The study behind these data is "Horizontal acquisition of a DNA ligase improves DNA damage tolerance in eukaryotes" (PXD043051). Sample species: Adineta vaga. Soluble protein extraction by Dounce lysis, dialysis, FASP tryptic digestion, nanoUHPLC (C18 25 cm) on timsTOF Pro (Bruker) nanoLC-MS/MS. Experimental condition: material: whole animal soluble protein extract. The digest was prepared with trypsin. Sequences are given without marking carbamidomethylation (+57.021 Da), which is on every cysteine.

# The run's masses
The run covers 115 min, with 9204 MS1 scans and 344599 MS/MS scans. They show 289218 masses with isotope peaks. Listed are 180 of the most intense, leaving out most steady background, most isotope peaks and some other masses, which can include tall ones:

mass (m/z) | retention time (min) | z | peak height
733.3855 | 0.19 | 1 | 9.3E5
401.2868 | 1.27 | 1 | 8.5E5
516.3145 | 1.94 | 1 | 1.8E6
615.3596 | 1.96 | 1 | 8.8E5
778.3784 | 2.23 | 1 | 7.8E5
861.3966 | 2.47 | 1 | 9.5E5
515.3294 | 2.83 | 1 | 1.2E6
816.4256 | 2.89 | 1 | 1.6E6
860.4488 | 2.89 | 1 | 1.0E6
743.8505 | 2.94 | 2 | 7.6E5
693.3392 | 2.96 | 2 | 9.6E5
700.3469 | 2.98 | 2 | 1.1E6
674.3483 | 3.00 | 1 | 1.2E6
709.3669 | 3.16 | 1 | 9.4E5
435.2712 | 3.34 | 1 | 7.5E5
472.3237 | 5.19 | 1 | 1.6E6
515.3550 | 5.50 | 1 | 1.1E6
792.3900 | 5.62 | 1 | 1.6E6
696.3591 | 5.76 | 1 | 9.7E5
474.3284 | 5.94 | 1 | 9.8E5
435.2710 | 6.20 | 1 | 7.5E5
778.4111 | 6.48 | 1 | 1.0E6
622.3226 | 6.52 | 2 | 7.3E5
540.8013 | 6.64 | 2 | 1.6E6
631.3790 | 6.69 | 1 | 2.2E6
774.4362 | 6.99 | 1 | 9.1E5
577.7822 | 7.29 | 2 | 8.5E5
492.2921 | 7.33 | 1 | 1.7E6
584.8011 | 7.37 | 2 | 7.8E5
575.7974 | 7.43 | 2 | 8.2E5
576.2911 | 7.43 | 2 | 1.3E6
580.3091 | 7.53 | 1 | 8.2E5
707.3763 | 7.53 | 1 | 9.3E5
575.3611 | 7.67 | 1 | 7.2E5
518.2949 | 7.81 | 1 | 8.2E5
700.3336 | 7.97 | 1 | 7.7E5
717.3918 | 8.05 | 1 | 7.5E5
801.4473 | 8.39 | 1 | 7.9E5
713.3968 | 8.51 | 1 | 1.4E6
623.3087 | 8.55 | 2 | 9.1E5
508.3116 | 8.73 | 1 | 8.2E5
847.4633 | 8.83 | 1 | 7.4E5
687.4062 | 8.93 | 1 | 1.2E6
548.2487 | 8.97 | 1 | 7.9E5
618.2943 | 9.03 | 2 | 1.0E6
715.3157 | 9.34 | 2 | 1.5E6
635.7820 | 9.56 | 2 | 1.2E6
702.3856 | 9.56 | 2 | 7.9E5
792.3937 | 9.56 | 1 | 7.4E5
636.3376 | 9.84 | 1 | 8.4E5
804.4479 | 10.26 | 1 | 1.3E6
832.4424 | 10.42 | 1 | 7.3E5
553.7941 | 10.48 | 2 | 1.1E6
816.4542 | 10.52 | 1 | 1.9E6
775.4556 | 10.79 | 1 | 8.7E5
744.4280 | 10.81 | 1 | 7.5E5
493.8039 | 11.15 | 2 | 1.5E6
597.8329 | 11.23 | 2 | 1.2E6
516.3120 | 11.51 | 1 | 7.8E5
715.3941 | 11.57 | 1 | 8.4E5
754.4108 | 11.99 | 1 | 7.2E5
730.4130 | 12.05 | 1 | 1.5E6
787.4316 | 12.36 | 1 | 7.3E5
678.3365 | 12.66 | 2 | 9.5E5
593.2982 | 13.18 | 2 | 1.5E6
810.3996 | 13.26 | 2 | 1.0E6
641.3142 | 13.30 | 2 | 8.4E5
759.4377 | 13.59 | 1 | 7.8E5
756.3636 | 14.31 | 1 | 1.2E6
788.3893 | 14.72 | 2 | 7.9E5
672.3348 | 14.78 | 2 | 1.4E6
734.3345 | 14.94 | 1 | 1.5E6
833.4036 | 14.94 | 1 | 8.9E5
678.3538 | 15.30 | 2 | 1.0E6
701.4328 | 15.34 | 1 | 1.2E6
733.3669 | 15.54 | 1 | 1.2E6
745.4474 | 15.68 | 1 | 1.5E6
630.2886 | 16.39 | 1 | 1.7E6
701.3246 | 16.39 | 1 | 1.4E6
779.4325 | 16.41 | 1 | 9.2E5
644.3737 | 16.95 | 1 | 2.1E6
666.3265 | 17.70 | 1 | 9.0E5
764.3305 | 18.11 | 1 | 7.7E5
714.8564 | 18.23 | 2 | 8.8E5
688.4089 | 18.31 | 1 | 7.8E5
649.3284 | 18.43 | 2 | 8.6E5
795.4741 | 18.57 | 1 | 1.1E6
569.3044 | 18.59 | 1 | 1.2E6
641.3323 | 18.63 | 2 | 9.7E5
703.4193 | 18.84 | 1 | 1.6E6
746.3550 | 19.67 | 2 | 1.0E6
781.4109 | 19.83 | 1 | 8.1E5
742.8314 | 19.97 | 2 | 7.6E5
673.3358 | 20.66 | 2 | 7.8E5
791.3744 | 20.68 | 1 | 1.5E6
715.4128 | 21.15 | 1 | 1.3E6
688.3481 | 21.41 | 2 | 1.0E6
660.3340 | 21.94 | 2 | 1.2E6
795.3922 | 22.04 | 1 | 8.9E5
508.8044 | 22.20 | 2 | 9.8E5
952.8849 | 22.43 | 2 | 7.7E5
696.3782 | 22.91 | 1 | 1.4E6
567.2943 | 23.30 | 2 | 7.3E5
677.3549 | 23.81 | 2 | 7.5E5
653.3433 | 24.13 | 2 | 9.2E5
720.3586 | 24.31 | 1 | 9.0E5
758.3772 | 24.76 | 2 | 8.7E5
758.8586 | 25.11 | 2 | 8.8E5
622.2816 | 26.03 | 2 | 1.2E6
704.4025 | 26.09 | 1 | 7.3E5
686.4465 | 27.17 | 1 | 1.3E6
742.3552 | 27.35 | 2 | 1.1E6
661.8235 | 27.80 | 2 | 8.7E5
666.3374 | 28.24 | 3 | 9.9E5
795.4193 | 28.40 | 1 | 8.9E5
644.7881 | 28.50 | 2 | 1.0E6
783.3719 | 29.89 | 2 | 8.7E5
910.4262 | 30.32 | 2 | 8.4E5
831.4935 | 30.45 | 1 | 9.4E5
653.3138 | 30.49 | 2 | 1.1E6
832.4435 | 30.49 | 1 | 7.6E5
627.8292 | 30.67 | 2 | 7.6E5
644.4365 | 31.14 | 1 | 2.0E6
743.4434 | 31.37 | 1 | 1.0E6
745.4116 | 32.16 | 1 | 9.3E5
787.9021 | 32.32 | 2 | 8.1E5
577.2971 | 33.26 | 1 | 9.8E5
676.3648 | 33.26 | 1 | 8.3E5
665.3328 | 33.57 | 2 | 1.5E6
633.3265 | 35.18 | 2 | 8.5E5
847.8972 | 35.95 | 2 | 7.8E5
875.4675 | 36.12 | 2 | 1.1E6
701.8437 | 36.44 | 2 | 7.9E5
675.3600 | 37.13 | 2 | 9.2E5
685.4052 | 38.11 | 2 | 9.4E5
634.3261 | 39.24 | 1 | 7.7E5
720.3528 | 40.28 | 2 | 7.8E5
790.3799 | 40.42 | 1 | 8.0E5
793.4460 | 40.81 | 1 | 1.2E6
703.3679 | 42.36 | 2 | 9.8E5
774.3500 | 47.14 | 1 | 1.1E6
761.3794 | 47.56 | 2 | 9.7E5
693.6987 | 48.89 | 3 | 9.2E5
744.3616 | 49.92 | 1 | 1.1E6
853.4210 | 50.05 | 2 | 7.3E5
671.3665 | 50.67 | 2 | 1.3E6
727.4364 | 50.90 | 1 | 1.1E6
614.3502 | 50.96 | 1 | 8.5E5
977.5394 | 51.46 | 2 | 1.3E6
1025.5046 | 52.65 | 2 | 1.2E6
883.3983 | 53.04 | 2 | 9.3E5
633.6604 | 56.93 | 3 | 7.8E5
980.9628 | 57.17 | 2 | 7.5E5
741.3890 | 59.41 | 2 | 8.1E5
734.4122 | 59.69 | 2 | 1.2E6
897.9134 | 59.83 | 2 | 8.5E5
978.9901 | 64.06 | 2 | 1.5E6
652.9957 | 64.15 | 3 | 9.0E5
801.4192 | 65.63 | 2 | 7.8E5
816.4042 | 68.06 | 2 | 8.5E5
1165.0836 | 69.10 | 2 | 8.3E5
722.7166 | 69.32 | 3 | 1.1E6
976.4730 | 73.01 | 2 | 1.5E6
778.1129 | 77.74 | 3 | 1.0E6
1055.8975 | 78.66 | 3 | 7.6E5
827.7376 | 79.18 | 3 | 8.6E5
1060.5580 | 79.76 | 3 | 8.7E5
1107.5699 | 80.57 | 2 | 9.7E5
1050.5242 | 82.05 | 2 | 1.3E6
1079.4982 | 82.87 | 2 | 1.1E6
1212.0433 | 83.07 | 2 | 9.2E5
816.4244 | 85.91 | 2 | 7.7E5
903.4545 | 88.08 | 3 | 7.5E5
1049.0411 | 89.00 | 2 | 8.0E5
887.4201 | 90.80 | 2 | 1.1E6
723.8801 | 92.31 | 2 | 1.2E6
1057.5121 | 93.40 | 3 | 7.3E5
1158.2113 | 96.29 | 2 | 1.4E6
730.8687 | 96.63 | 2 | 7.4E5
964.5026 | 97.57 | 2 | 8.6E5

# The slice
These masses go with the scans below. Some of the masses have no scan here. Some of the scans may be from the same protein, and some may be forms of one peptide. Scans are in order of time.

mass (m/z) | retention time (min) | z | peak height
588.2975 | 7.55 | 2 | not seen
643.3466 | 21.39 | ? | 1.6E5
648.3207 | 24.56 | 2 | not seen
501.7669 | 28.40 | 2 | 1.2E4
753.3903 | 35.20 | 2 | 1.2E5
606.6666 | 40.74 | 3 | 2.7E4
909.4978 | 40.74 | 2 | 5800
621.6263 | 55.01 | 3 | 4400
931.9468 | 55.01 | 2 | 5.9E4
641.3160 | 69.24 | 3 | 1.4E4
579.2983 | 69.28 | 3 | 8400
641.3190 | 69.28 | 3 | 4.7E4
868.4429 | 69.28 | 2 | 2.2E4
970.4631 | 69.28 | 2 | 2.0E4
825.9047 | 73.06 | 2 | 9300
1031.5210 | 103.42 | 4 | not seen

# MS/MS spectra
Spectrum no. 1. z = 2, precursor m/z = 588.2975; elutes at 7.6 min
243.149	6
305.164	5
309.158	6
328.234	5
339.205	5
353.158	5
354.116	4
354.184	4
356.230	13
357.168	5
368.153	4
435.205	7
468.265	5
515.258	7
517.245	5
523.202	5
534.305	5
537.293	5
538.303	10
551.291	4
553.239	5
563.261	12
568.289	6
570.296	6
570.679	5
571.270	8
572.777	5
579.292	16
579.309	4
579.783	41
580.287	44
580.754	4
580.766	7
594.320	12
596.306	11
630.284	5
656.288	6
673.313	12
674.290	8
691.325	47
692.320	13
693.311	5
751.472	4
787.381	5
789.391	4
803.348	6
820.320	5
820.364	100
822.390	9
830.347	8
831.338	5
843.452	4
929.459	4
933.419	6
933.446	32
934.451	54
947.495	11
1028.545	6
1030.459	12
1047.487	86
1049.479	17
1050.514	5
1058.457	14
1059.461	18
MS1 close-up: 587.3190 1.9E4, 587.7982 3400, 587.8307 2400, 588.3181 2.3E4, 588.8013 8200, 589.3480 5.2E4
Top candidate: KNIEQQMER
Match confidence: confident
Protein: CCR4-NOT transcription complex subunit 3 (BJG266_LOCUS39240, A0A815MYF8, Adineta steineri)
Fragment annotation:
243.149	6	b2
305.164	5	none
309.158	6	none
328.234	5	a3
339.205	5	b3-NH3
353.158	5	none
354.116	4	none
354.184	4	none
356.230	13	b3
357.168	5	none
368.153	4	none
435.205	7	y3
468.265	5	none
515.258	7	none
517.245	5	none
523.202	5	none
534.305	5	none
537.293	5	none
538.303	10	none
551.291	4	none
553.239	5	none
563.261	12	y4
568.289	6	none
570.296	6	none
570.679	5	none
571.270	8	none
572.777	5	none
579.292	16	p-H2O²⁺
579.309	4	none
579.783	41	p-NH3²⁺
580.287	44	p-NH3²⁺ isotope
580.754	4	none
580.766	7	none
594.320	12	none
596.306	11	b5-NH3
630.284	5	none
656.288	6	none
673.313	12	y5-H2O
674.290	8	y5-NH3
691.325	47	y5
692.320	13	none
693.311	5	none
751.472	4	none
787.381	5	none
789.391	4	none
803.348	6	y6-NH3
820.320	5	none
820.364	100	y6
822.390	9	none
830.347	8	none
831.338	5	none
843.452	4	none
929.459	4	none
933.419	6	none
933.446	32	y7
934.451	54	none
947.495	11	none
1028.545	6	none
1030.459	12	y8-NH3
1047.487	86	y8
1049.479	17	none
1050.514	5	none
1058.457	14	none
1059.461	18	none

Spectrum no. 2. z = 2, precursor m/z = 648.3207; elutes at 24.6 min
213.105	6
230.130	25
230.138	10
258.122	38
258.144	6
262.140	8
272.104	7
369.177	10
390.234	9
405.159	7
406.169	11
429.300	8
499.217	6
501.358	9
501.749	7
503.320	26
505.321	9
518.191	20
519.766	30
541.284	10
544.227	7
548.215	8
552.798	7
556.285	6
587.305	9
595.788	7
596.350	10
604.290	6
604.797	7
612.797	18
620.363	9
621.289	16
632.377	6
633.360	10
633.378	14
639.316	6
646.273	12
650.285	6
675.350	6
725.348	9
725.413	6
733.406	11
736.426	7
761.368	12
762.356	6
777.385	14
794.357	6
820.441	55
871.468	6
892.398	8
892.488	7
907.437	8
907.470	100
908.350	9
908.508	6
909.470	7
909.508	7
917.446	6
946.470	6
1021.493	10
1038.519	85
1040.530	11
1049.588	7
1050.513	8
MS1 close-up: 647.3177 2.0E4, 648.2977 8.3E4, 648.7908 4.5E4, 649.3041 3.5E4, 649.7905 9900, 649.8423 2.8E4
Top candidate: AWMSSTEIKDK
Match confidence: confident
Protein: CCR4-NOT transcription complex subunit 3 (BJG266_LOCUS39240, A0A815MYF8, Adineta steineri)
Fragment annotation:
213.105	6	none
230.130	25	a2
230.138	10	none
258.122	38	b2
258.144	6	none
262.140	8	y2
272.104	7	none
369.177	10	none
390.234	9	y3
405.159	7	internal WMS
406.169	11	none
429.300	8	none
499.217	6	none
501.358	9	none
501.749	7	none
503.320	26	y4
505.321	9	none
518.191	20	none
519.766	30	y9²⁺
541.284	10	none
544.227	7	none
548.215	8	none
552.798	7	none
556.285	6	none
587.305	9	none
595.788	7	none
596.350	10	none
604.290	6	y10-NH3²⁺
604.797	7	y10-NH3²⁺ isotope
612.797	18	y10²⁺
620.363	9	none
621.289	16	none
632.377	6	none
633.360	10	none
633.378	14	none
639.316	6	p-H2O²⁺
646.273	12	b6-H2O
650.285	6	none
675.350	6	none
725.348	9	none
725.413	6	none
733.406	11	y6
736.426	7	none
761.368	12	none
762.356	6	none
777.385	14	none
794.357	6	none
820.441	55	y7
871.468	6	none
892.398	8	none
892.488	7	none
907.437	8	none
907.470	100	y8
908.350	9	none
908.508	6	none
909.470	7	none
909.508	7	none
917.446	6	none
946.470	6	none
1021.493	10	y9-NH3
1038.519	85	y9
1040.530	11	none
1049.588	7	none
1050.513	8	none

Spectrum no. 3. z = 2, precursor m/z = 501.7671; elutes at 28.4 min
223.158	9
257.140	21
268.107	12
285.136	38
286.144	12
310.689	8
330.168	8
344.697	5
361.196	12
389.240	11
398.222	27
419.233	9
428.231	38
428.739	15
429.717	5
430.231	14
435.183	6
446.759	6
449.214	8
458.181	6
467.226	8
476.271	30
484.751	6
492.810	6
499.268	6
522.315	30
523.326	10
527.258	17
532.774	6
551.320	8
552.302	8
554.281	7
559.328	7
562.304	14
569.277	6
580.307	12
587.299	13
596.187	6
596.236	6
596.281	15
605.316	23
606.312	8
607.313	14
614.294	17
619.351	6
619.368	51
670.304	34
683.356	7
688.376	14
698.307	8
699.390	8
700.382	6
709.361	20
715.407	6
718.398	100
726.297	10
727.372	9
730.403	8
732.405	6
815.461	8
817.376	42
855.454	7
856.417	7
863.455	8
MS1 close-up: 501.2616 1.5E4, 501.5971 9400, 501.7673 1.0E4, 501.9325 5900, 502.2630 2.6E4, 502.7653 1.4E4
Top candidate: FHIESLEK
Match confidence: confident
Protein: CCR4-NOT transcription complex subunit 3 (BJG266_LOCUS39240, A0A815MYF8, Adineta steineri) (or a close relative)
Fragment annotation:
223.158	9	none
257.140	21	a2
268.107	12	none
285.136	38	b2
286.144	12	none
310.689	8	none
330.168	8	internal IES
344.697	5	none
361.196	12	none
389.240	11	y3
398.222	27	b3
419.233	9	y7-H2O²⁺
428.231	38	y7²⁺
428.739	15	none
429.717	5	none
430.231	14	none
435.183	6	none
446.759	6	none
449.214	8	none
458.181	6	none
467.226	8	internal HIES
476.271	30	y4
484.751	6	none
492.810	6	none
499.268	6	a4
522.315	30	none
523.326	10	none
527.258	17	b4
532.774	6	none
551.320	8	none
552.302	8	none
554.281	7	none
559.328	7	none
562.304	14	none
569.277	6	none
580.307	12	none
587.299	13	y5-H2O
596.187	6	none
596.236	6	none
596.281	15	b5-H2O
605.316	23	y5
606.312	8	none
607.313	14	none
614.294	17	b5
619.351	6	none
619.368	51	none
670.304	34	none
683.356	7	none
688.376	14	none
698.307	8	none
699.390	8	none
700.382	6	y6-H2O
709.361	20	b6-H2O
715.407	6	none
718.398	100	y6
726.297	10	none
727.372	9	b6
730.403	8	none
732.405	6	none
815.461	8	none
817.376	42	none
855.454	7	y7
856.417	7	b7
863.455	8	none

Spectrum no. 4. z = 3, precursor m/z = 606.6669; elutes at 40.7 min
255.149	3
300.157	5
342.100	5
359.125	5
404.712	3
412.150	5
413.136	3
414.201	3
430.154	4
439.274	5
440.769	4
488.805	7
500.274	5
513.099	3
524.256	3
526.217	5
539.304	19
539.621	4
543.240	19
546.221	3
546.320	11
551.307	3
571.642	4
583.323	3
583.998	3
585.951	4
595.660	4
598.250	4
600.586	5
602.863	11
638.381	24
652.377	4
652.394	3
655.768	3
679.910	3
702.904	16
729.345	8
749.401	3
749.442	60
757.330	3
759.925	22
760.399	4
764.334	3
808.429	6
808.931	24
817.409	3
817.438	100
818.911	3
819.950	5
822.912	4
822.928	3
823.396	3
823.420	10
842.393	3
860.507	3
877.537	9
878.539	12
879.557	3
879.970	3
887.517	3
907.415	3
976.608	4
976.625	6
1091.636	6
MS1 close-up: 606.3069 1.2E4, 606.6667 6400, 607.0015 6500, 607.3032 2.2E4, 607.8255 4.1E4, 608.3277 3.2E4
Top candidate: not identified

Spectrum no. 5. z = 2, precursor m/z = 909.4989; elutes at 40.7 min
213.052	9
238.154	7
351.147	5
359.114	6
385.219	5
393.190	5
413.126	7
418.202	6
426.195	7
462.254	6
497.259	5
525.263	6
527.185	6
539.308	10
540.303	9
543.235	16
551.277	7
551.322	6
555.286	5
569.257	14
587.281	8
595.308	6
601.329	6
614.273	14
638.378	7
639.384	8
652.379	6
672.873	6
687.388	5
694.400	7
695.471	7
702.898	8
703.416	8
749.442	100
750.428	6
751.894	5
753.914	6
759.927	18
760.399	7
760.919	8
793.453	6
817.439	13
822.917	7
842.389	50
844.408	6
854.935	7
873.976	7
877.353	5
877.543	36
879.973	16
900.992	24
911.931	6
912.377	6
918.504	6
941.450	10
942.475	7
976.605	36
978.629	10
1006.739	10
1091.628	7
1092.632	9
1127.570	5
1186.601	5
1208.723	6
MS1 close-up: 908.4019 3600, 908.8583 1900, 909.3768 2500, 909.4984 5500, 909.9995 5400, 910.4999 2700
Top candidate: unassigned

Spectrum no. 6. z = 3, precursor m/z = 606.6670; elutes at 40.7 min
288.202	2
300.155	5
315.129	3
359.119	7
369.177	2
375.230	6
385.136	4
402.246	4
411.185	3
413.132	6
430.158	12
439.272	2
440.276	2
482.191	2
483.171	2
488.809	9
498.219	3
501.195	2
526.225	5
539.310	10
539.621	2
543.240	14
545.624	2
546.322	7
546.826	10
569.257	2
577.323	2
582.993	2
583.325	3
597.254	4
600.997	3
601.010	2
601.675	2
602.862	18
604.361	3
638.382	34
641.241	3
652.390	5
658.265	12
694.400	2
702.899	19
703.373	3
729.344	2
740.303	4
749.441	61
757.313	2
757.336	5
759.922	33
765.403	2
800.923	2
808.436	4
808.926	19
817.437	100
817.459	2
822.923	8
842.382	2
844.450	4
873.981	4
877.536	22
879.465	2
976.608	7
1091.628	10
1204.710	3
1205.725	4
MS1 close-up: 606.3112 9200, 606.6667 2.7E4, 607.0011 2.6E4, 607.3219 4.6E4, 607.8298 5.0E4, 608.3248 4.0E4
Top candidate: none found

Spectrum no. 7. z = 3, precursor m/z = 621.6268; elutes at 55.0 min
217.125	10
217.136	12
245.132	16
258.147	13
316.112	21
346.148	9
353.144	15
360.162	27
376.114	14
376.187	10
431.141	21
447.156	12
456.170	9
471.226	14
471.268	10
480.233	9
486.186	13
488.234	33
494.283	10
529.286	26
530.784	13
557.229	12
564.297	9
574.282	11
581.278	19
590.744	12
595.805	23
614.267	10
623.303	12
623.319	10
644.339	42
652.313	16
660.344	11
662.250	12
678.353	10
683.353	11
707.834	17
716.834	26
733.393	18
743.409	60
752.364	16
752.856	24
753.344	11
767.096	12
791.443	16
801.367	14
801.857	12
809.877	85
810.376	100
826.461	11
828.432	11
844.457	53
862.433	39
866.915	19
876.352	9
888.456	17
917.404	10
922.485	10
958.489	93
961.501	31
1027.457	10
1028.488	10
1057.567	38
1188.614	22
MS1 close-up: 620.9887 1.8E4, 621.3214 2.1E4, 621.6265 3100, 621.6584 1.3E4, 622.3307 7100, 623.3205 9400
Top candidate: MLDAEDMVNTVRPDEK
Match confidence: confident
Protein: Uncharacterized protein (EDS130_LOCUS24197, A0A814V064, Adineta ricciae)
Fragment annotation:
217.125	10	none
217.136	12	a2
245.132	16	b2
258.147	13	y2-H2O
316.112	21	none
346.148	9	none
353.144	15	none
360.162	27	b3
376.114	14	none
376.187	10	none
431.141	21	internal DAED
447.156	12	internal AEDM
456.170	9	none
471.226	14	none
471.268	10	internal NTVR
480.233	9	none
486.186	13	none
488.234	33	y4
494.283	10	none
529.286	26	y9²⁺
530.784	13	none
557.229	12	none
564.297	9	none
574.282	11	none
581.278	19	none
590.744	12	none
595.805	23	none
614.267	10	none
623.303	12	none
623.319	10	none
644.339	42	y5
652.313	16	y11²⁺
660.344	11	none
662.250	12	none
678.353	10	none
683.353	11	none
707.834	17	y12-H2O²⁺
716.834	26	y12²⁺
733.393	18	none
743.409	60	y6
752.364	16	y13²⁺
752.856	24	none
753.344	11	none
767.096	12	none
791.443	16	none
801.367	14	y14-NH3²⁺
801.857	12	none
809.877	85	y14²⁺
810.376	100	y14²⁺ isotope
826.461	11	none
828.432	11	none
844.457	53	y7
862.433	39	none
866.915	19	none
876.352	9	none
888.456	17	none
917.404	10	none
922.485	10	none
958.489	93	y8
961.501	31	none
1027.457	10	none
1028.488	10	none
1057.567	38	y9
1188.614	22	y10

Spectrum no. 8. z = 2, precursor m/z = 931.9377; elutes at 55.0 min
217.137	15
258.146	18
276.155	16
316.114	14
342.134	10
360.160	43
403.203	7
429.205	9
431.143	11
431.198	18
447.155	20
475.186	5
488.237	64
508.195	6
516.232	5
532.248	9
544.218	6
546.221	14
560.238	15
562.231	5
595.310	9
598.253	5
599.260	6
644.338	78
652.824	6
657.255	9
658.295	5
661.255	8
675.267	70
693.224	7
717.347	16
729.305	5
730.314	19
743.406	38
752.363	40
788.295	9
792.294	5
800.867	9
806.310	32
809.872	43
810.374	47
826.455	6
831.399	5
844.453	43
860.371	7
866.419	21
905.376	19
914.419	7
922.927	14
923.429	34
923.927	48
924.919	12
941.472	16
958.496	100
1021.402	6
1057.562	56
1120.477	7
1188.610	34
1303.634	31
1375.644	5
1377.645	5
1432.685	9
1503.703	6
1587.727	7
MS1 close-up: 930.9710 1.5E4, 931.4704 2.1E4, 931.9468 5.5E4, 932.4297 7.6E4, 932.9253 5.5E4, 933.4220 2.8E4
Same neutral mass as scan 7, at another charge and at about the same time. The peaks in common include that scan's y5, y6, y7, y8, y9, y10, y13²⁺ and y14²⁺.
Top candidate: MLDAEDMVNTVRPDEK
Match confidence: confident
Protein: Uncharacterized protein (EDS130_LOCUS24197, A0A814V064, Adineta ricciae)
Fragment annotation:
217.137	15	a2
258.146	18	y2-H2O
276.155	16	y2
316.114	14	internal DAE
342.134	10	none
360.160	43	b3
403.203	7	a4
429.205	9	none
431.143	11	internal DAED
431.198	18	b4
447.155	20	internal AEDM
475.186	5	internal EDMV
488.237	64	y4
508.195	6	none
516.232	5	none
532.248	9	a5
544.218	6	none
546.221	14	none
560.238	15	b5
562.231	5	none
595.310	9	none
598.253	5	none
599.260	6	none
644.338	78	y5
652.824	6	none
657.255	9	b6-H2O
658.295	5	none
661.255	8	none
675.267	70	b6
693.224	7	none
717.347	16	none
729.305	5	none
730.314	19	none
743.406	38	y6
752.363	40	y13²⁺
788.295	9	b7-H2O
792.294	5	none
800.867	9	y14-H2O²⁺
806.310	32	b7
809.872	43	y14²⁺
810.374	47	y14²⁺ isotope
826.455	6	y7-H2O
831.399	5	none
844.453	43	y7
860.371	7	none
866.419	21	y15²⁺
905.376	19	b8
914.419	7	none
922.927	14	p-H2O²⁺
923.429	34	p-NH3²⁺
923.927	48	p-NH3²⁺ isotope
924.919	12	none
941.472	16	y8-NH3
958.496	100	y8
1021.402	6	none
1057.562	56	y9
1120.477	7	b10
1188.610	34	y10
1303.634	31	y11
1375.644	5	b12
1377.645	5	none
1432.685	9	y12
1503.703	6	y13
1587.727	7	b14

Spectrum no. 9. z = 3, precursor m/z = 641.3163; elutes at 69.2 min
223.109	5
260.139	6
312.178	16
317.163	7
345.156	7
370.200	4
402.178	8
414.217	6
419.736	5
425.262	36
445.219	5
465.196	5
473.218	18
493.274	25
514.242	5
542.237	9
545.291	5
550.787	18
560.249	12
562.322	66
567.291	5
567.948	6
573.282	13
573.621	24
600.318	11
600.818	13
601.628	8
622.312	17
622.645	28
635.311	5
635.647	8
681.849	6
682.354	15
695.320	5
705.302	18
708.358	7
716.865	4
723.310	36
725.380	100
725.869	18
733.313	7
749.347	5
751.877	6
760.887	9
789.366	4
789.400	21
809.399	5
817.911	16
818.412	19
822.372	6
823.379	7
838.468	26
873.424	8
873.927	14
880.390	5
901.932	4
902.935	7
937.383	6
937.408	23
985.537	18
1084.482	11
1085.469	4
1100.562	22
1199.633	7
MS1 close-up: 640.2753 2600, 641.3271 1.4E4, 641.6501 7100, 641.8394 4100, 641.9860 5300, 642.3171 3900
Top candidate: GFT(-h2o)GGASYVDFLYHLHR
Match confidence: probable
Protein: Protein transport protein Sec24C (XAT740_LOCUS9332, A0A814BGC8, Adineta ricciae)
Fragment annotation:
223.109	5	none
260.139	6	a3
312.178	16	y2
317.163	7	a4
345.156	7	b4
370.200	4	none
402.178	8	b5
414.217	6	internal LYH
419.736	5	y6²⁺
425.262	36	y3
445.219	5	a6
465.196	5	internal SYVD
473.218	18	b6
493.274	25	y7²⁺
514.242	5	none
542.237	9	b7-H2O
545.291	5	y4-NH3
550.787	18	y8²⁺
560.249	12	b7
562.322	66	y4
567.291	5	none
567.948	6	none
573.282	13	none
573.621	24	none
600.318	11	y9²⁺
600.818	13	y9²⁺ isotope
601.628	8	none
622.312	17	y16³⁺
622.645	28	y16³⁺ isotope
635.311	5	p-H2O³⁺
635.647	8	p-NH3³⁺
681.849	6	y10²⁺
682.354	15	none
695.320	5	a8
705.302	18	b8-H2O
708.358	7	y5-NH3
716.865	4	y11-NH3²⁺
723.310	36	b8
725.380	100	y5
725.869	18	none
733.313	7	none
749.347	5	b14²⁺
751.877	6	y12-H2O²⁺
760.887	9	y12²⁺
789.366	4	none
789.400	21	y13²⁺
809.399	5	y14-NH3²⁺
817.911	16	y14²⁺
818.412	19	y14²⁺ isotope
822.372	6	b9
823.379	7	none
838.468	26	y6
873.424	8	none
873.927	14	none
880.390	5	none
901.932	4	none
902.935	7	none
937.383	6	none
937.408	23	b10
985.537	18	y7
1084.482	11	b11
1085.469	4	none
1100.562	22	y8
1199.633	7	y9

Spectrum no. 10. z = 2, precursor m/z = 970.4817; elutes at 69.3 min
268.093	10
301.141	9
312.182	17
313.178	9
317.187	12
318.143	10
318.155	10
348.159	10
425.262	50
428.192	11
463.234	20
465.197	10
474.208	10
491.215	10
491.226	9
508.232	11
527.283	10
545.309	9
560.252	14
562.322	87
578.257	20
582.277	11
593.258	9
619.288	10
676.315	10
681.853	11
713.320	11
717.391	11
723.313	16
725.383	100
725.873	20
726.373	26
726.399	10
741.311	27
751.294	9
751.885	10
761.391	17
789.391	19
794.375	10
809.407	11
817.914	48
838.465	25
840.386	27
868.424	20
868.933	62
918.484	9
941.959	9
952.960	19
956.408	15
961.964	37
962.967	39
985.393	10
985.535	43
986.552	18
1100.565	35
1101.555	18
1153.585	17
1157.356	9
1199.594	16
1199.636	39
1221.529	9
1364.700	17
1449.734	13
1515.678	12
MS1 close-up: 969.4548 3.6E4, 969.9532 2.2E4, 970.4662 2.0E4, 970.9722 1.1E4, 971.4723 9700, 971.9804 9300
Against scan 9, the neutral mass is about 18.02 Da heavier. Shared peaks include scan 9's y5, y6, y7, y8, y9, y10²⁺, y13²⁺ and y14²⁺. Shifted by that mass: that scan's b7 to 578.257, b9 to 840.386.
Top candidate: GFTGGASYVDFLYHLHR
Match confidence: confident
Protein: Protein transport protein Sec24C (XAT740_LOCUS9332, A0A814BGC8, Adineta ricciae)
Fragment annotation:
268.093	10	none
301.141	9	none
312.182	17	y2
313.178	9	none
317.187	12	none
318.143	10	none
318.155	10	none
348.159	10	none
425.262	50	y3
428.192	11	none
463.234	20	none
465.197	10	internal SYVD
474.208	10	none
491.215	10	none
491.226	9	b6
508.232	11	none
527.283	10	none
545.309	9	none
560.252	14	b7-H2O
562.322	87	y4
578.257	20	b7
582.277	11	none
593.258	9	none
619.288	10	none
676.315	10	none
681.853	11	y10²⁺
713.320	11	a8
717.391	11	none
723.313	16	b8-H2O
725.383	100	y5
725.873	20	none
726.373	26	none
726.399	10	none
741.311	27	b8
751.294	9	none
751.885	10	y12-H2O²⁺
761.391	17	none
789.391	19	y13²⁺
794.375	10	none
809.407	11	y14-NH3²⁺
817.914	48	y14²⁺
838.465	25	y6
840.386	27	b9
868.424	20	y15²⁺
868.933	62	none
918.484	9	none
941.959	9	y16²⁺
952.960	19	none
956.408	15	none
961.964	37	p-NH3²⁺
962.967	39	none
985.393	10	none
985.535	43	y7
986.552	18	none
1100.565	35	y8
1101.555	18	none
1153.585	17	none
1157.356	9	none
1199.594	16	none
1199.636	39	y9
1221.529	9	none
1364.700	17	none
1449.734	13	y11
1515.678	12	b14

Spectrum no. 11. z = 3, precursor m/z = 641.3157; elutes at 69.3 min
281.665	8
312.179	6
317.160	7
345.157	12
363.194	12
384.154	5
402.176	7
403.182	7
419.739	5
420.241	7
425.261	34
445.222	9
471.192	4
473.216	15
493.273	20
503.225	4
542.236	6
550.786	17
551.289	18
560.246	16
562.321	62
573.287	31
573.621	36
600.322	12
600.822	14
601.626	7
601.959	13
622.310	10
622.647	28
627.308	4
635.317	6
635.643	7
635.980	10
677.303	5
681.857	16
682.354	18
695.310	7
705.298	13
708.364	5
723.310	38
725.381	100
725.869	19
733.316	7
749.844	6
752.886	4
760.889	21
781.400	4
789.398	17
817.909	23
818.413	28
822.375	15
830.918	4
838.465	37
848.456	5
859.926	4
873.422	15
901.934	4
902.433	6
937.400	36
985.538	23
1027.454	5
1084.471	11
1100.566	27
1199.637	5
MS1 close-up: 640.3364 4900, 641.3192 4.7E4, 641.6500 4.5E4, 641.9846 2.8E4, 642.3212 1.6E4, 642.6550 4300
The same precursor as scan 9 and at about the same time. The peaks in common include that scan's y8²⁺, y9, y9²⁺, y10²⁺, y12²⁺, y13²⁺, y14²⁺ and y16³⁺.
Top candidate: GFT(-h2o)GGASYVDFLYHLHR
Match confidence: probable
Protein: Protein transport protein Sec24C (XAT740_LOCUS9332, A0A814BGC8, Adineta ricciae)
Fragment annotation:
281.665	8	y4²⁺
312.179	6	y2
317.160	7	a4
345.157	12	b4
363.194	12	y5²⁺
384.154	5	none
402.176	7	b5
403.182	7	none
419.739	5	y6²⁺
420.241	7	none
425.261	34	y3
445.222	9	a6
471.192	4	none
473.216	15	b6
493.273	20	y7²⁺
503.225	4	none
542.236	6	b7-H2O
550.786	17	y8²⁺
551.289	18	y8²⁺ isotope
560.246	16	b7
562.321	62	y4
573.287	31	y15³⁺
573.621	36	y15³⁺ isotope
600.322	12	y9²⁺
600.822	14	y9²⁺ isotope
601.626	7	none
601.959	13	none
622.310	10	y16³⁺
622.647	28	none
627.308	4	none
635.317	6	p-H2O³⁺
635.643	7	p-NH3³⁺
635.980	10	p-NH3³⁺ isotope
677.303	5	none
681.857	16	y10²⁺
682.354	18	y10²⁺ isotope
695.310	7	none
705.298	13	b8-H2O
708.364	5	y5-NH3
723.310	38	b8
725.381	100	y5
725.869	19	none
733.316	7	none
749.844	6	none
752.886	4	none
760.889	21	y12²⁺
781.400	4	none
789.398	17	y13²⁺
817.909	23	y14²⁺
818.413	28	y14²⁺ isotope
822.375	15	b9
830.918	4	none
838.465	37	y6
848.456	5	none
859.926	4	none
873.422	15	none
901.934	4	none
902.433	6	none
937.400	36	b10
985.538	23	y7
1027.454	5	none
1084.471	11	b11
1100.566	27	y8
1199.637	5	y9

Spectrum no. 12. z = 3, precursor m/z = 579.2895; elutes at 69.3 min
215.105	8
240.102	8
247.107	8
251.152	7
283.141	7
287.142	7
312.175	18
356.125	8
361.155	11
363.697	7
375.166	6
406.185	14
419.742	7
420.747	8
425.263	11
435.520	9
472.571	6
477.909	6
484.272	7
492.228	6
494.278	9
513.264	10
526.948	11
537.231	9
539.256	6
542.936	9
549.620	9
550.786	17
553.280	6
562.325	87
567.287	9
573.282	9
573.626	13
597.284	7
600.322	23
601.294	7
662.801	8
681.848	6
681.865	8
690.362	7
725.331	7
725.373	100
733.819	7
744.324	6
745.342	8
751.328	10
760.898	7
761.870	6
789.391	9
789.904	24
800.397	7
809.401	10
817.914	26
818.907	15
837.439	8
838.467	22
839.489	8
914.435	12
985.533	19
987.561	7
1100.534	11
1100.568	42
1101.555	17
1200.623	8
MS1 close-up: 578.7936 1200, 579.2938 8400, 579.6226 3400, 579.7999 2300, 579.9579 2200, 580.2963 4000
Against scan 10, this peptide measures about 204.10 Da lighter. Recurring here: scan 10's y4, y5, y6, y7, y8, y10²⁺, y13²⁺ and y14²⁺.
Top candidate: TGGASYVDFLYHLHR
Match confidence: confident
Protein: Protein transport protein Sec24C (XAT740_LOCUS9332, A0A814BGC8, Adineta ricciae)
Fragment annotation:
215.105	8	internal VD
240.102	8	none
247.107	8	none
251.152	7	internal HL
283.141	7	none
287.142	7	none
312.175	18	y2
356.125	8	none
361.155	11	none
363.697	7	none
375.166	6	none
406.185	14	none
419.742	7	y6²⁺
420.747	8	none
425.263	11	y3
435.520	9	none
472.571	6	none
477.909	6	none
484.272	7	none
492.228	6	none
494.278	9	none
513.264	10	none
526.948	11	none
537.231	9	b6
539.256	6	none
542.936	9	none
549.620	9	none
550.786	17	y8²⁺
553.280	6	none
562.325	87	y4
567.287	9	none
573.282	9	p-H2O³⁺
573.626	13	none
597.284	7	none
600.322	23	y9²⁺
601.294	7	none
662.801	8	none
681.848	6	y10²⁺
681.865	8	none
690.362	7	none
725.331	7	none
725.373	100	y5
733.819	7	none
744.324	6	none
745.342	8	none
751.328	10	b8
760.898	7	y12²⁺
761.870	6	none
789.391	9	y13²⁺
789.904	24	none
800.397	7	none
809.401	10	y14-NH3²⁺
817.914	26	y14²⁺
818.907	15	none
837.439	8	none
838.467	22	y6
839.489	8	none
914.435	12	none
985.533	19	y7
987.561	7	none
1100.534	11	none
1100.568	42	y8
1101.555	17	none
1200.623	8	none

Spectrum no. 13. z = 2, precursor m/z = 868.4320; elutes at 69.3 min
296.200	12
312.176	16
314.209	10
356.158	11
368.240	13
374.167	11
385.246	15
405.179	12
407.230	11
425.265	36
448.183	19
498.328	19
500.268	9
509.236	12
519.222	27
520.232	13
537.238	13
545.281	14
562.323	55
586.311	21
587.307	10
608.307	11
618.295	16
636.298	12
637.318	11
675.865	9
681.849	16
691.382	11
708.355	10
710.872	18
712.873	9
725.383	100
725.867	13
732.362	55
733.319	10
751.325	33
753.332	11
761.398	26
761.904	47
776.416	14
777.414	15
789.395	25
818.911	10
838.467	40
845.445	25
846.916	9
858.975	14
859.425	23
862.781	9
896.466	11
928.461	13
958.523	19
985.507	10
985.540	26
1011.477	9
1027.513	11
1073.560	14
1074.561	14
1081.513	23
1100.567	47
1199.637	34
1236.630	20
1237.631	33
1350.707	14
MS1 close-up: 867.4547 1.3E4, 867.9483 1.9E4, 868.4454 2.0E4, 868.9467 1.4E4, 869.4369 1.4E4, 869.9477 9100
The same neutral mass as scan 12, in a different charge state and at about the same time. Shared peaks include that scan's y3, y4, y5, y6, y7, y8, y10²⁺ and y13²⁺.
Top candidate: TGGASYVDFLYHLHR
Match confidence: confident
Protein: Protein transport protein Sec24C (XAT740_LOCUS9332, A0A814BGC8, Adineta ricciae)
Fragment annotation:
296.200	12	none
312.176	16	y2
314.209	10	none
356.158	11	b5-H2O
368.240	13	none
374.167	11	b5
385.246	15	none
405.179	12	none
407.230	11	none
425.265	36	y3
448.183	19	none
498.328	19	none
500.268	9	none
509.236	12	a6
519.222	27	b6-H2O
520.232	13	none
537.238	13	b6
545.281	14	none
562.323	55	y4
586.311	21	none
587.307	10	none
608.307	11	a7
618.295	16	b7-H2O
636.298	12	b7
637.318	11	none
675.865	9	none
681.849	16	y10²⁺
691.382	11	none
708.355	10	y5-NH3
710.872	18	none
712.873	9	none
725.383	100	y5
725.867	13	none
732.362	55	none
733.319	10	b8-H2O
751.325	33	b8
753.332	11	none
761.398	26	none
761.904	47	none
776.416	14	none
777.414	15	none
789.395	25	y13²⁺
818.911	10	none
838.467	40	y6
845.445	25	none
846.916	9	none
858.975	14	none
859.425	23	p-H2O²⁺
862.781	9	none
896.466	11	none
928.461	13	none
958.523	19	none
985.507	10	none
985.540	26	y7
1011.477	9	b10
1027.513	11	none
1073.560	14	none
1074.561	14	none
1081.513	23	none
1100.567	47	y8
1199.637	34	y9
1236.630	20	none
1237.631	33	none
1350.707	14	none

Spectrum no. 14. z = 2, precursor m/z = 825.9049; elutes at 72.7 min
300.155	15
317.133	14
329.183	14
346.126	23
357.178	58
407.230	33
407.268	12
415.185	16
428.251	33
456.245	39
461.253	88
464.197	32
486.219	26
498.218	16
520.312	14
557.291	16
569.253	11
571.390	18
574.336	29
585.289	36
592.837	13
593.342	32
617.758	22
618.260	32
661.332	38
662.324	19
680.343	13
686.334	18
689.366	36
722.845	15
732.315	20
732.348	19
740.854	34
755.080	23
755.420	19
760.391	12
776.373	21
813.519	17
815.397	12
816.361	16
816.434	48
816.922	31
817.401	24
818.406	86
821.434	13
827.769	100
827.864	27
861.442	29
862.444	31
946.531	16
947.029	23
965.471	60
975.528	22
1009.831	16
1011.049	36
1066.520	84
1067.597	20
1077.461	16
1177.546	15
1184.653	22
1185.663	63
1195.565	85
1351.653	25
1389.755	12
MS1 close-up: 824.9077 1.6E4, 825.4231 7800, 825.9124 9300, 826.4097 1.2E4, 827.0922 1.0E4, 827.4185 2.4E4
Top candidate: VAEGVETFEDIWQK
Match confidence: confident
Protein: CCR4-NOT transcription complex subunit 3 (BJG266_LOCUS39240, A0A815MYF8, Adineta steineri)
Fragment annotation:
300.155	15	b3
317.133	14	none
329.183	14	a4
346.126	23	none
357.178	58	b4
407.230	33	none
407.268	12	none
415.185	16	internal EGVE
428.251	33	a5
456.245	39	b5
461.253	88	y3
464.197	32	none
486.219	26	none
498.218	16	none
520.312	14	none
557.291	16	a6
569.253	11	none
571.390	18	none
574.336	29	y4
585.289	36	b6
592.837	13	none
593.342	32	none
617.758	22	none
618.260	32	none
661.332	38	none
662.324	19	none
680.343	13	none
686.334	18	b7
689.366	36	y5
722.845	15	none
732.315	20	none
732.348	19	y12-NH3²⁺
740.854	34	y12²⁺
755.080	23	none
755.420	19	none
760.391	12	none
776.373	21	y13²⁺
813.519	17	none
815.397	12	b8-H2O
816.361	16	none
816.434	48	none
816.922	31	none
817.401	24	p-NH3²⁺
818.406	86	y6
821.434	13	none
827.769	100	none
827.864	27	none
861.442	29	none
862.444	31	none
946.531	16	none
947.029	23	none
965.471	60	y7
975.528	22	none
1009.831	16	none
1011.049	36	none
1066.520	84	y8
1067.597	20	none
1077.461	16	b10
1177.546	15	y9-H2O
1184.653	22	none
1185.663	63	none
1195.565	85	y9
1351.653	25	y11
1389.755	12	none

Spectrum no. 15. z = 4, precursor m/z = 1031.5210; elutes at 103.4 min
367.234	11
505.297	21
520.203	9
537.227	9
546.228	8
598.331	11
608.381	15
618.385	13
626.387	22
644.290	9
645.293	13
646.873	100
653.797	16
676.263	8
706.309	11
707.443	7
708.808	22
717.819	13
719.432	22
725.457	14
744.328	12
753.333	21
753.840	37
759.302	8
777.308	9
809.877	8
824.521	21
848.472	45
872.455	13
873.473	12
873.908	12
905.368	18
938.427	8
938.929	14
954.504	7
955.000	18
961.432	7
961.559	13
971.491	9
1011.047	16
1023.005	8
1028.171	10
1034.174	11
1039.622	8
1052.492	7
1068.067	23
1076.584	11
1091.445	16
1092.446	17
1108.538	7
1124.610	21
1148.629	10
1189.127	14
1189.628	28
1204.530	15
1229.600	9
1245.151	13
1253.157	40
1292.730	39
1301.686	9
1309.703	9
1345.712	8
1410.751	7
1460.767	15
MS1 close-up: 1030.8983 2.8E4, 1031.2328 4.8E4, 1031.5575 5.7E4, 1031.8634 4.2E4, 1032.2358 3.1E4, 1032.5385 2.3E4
Top candidate: no confident match

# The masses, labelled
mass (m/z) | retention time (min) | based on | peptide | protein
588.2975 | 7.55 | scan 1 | KNIEQQMER | CCR4-NOT transcription complex subunit 3 (A0A815MYF8)
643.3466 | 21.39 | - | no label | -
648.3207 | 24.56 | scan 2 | AWMSSTEIKDK | CCR4-NOT transcription complex subunit 3 (A0A815MYF8)
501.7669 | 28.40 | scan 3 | FHIESLEK | CCR4-NOT transcription complex subunit 3 (A0A815MYF8) (or a close relative)
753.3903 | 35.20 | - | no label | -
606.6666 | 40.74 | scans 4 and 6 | no label | -
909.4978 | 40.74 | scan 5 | no label | -
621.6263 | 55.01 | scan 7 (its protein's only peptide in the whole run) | MLDAEDMVNTVRPDEK | Uncharacterized protein (A0A814V064) (rests on one peptide)
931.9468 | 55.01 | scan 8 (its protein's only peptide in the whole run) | MLDAEDMVNTVRPDEK | Uncharacterized protein (A0A814V064) (rests on one peptide)
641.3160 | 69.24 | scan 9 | GFT(-h2o)GGASYVDFLYHLHR | Protein transport protein Sec24C (A0A814BGC8)
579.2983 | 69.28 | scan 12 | TGGASYVDFLYHLHR | Protein transport protein Sec24C (A0A814BGC8)
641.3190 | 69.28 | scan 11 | GFT(-h2o)GGASYVDFLYHLHR | Protein transport protein Sec24C (A0A814BGC8)
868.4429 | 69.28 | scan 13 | TGGASYVDFLYHLHR | Protein transport protein Sec24C (A0A814BGC8)
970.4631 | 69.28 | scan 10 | GFTGGASYVDFLYHLHR | Protein transport protein Sec24C (A0A814BGC8)
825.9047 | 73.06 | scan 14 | VAEGVETFEDIWQK | CCR4-NOT transcription complex subunit 3 (A0A815MYF8)
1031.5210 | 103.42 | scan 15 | no label | -

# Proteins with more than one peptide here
- Scans 1, 2, 3 and 14: 4 peptides of CCR4-NOT transcription complex subunit 3 (BJG266_LOCUS39240, A0A815MYF8, Adineta steineri). These scans cover residues 18-31, 64-74, 82-90 and 178-185 of its 820 residues. 1 of the peptides could also come from a close relative.
- Scans 9, 10, 11, 12 and 13: 2 peptides of Protein transport protein Sec24C (XAT740_LOCUS9332, A0A814BGC8, Adineta ricciae). These scans cover residues 1041-1057 of its 1064 residues.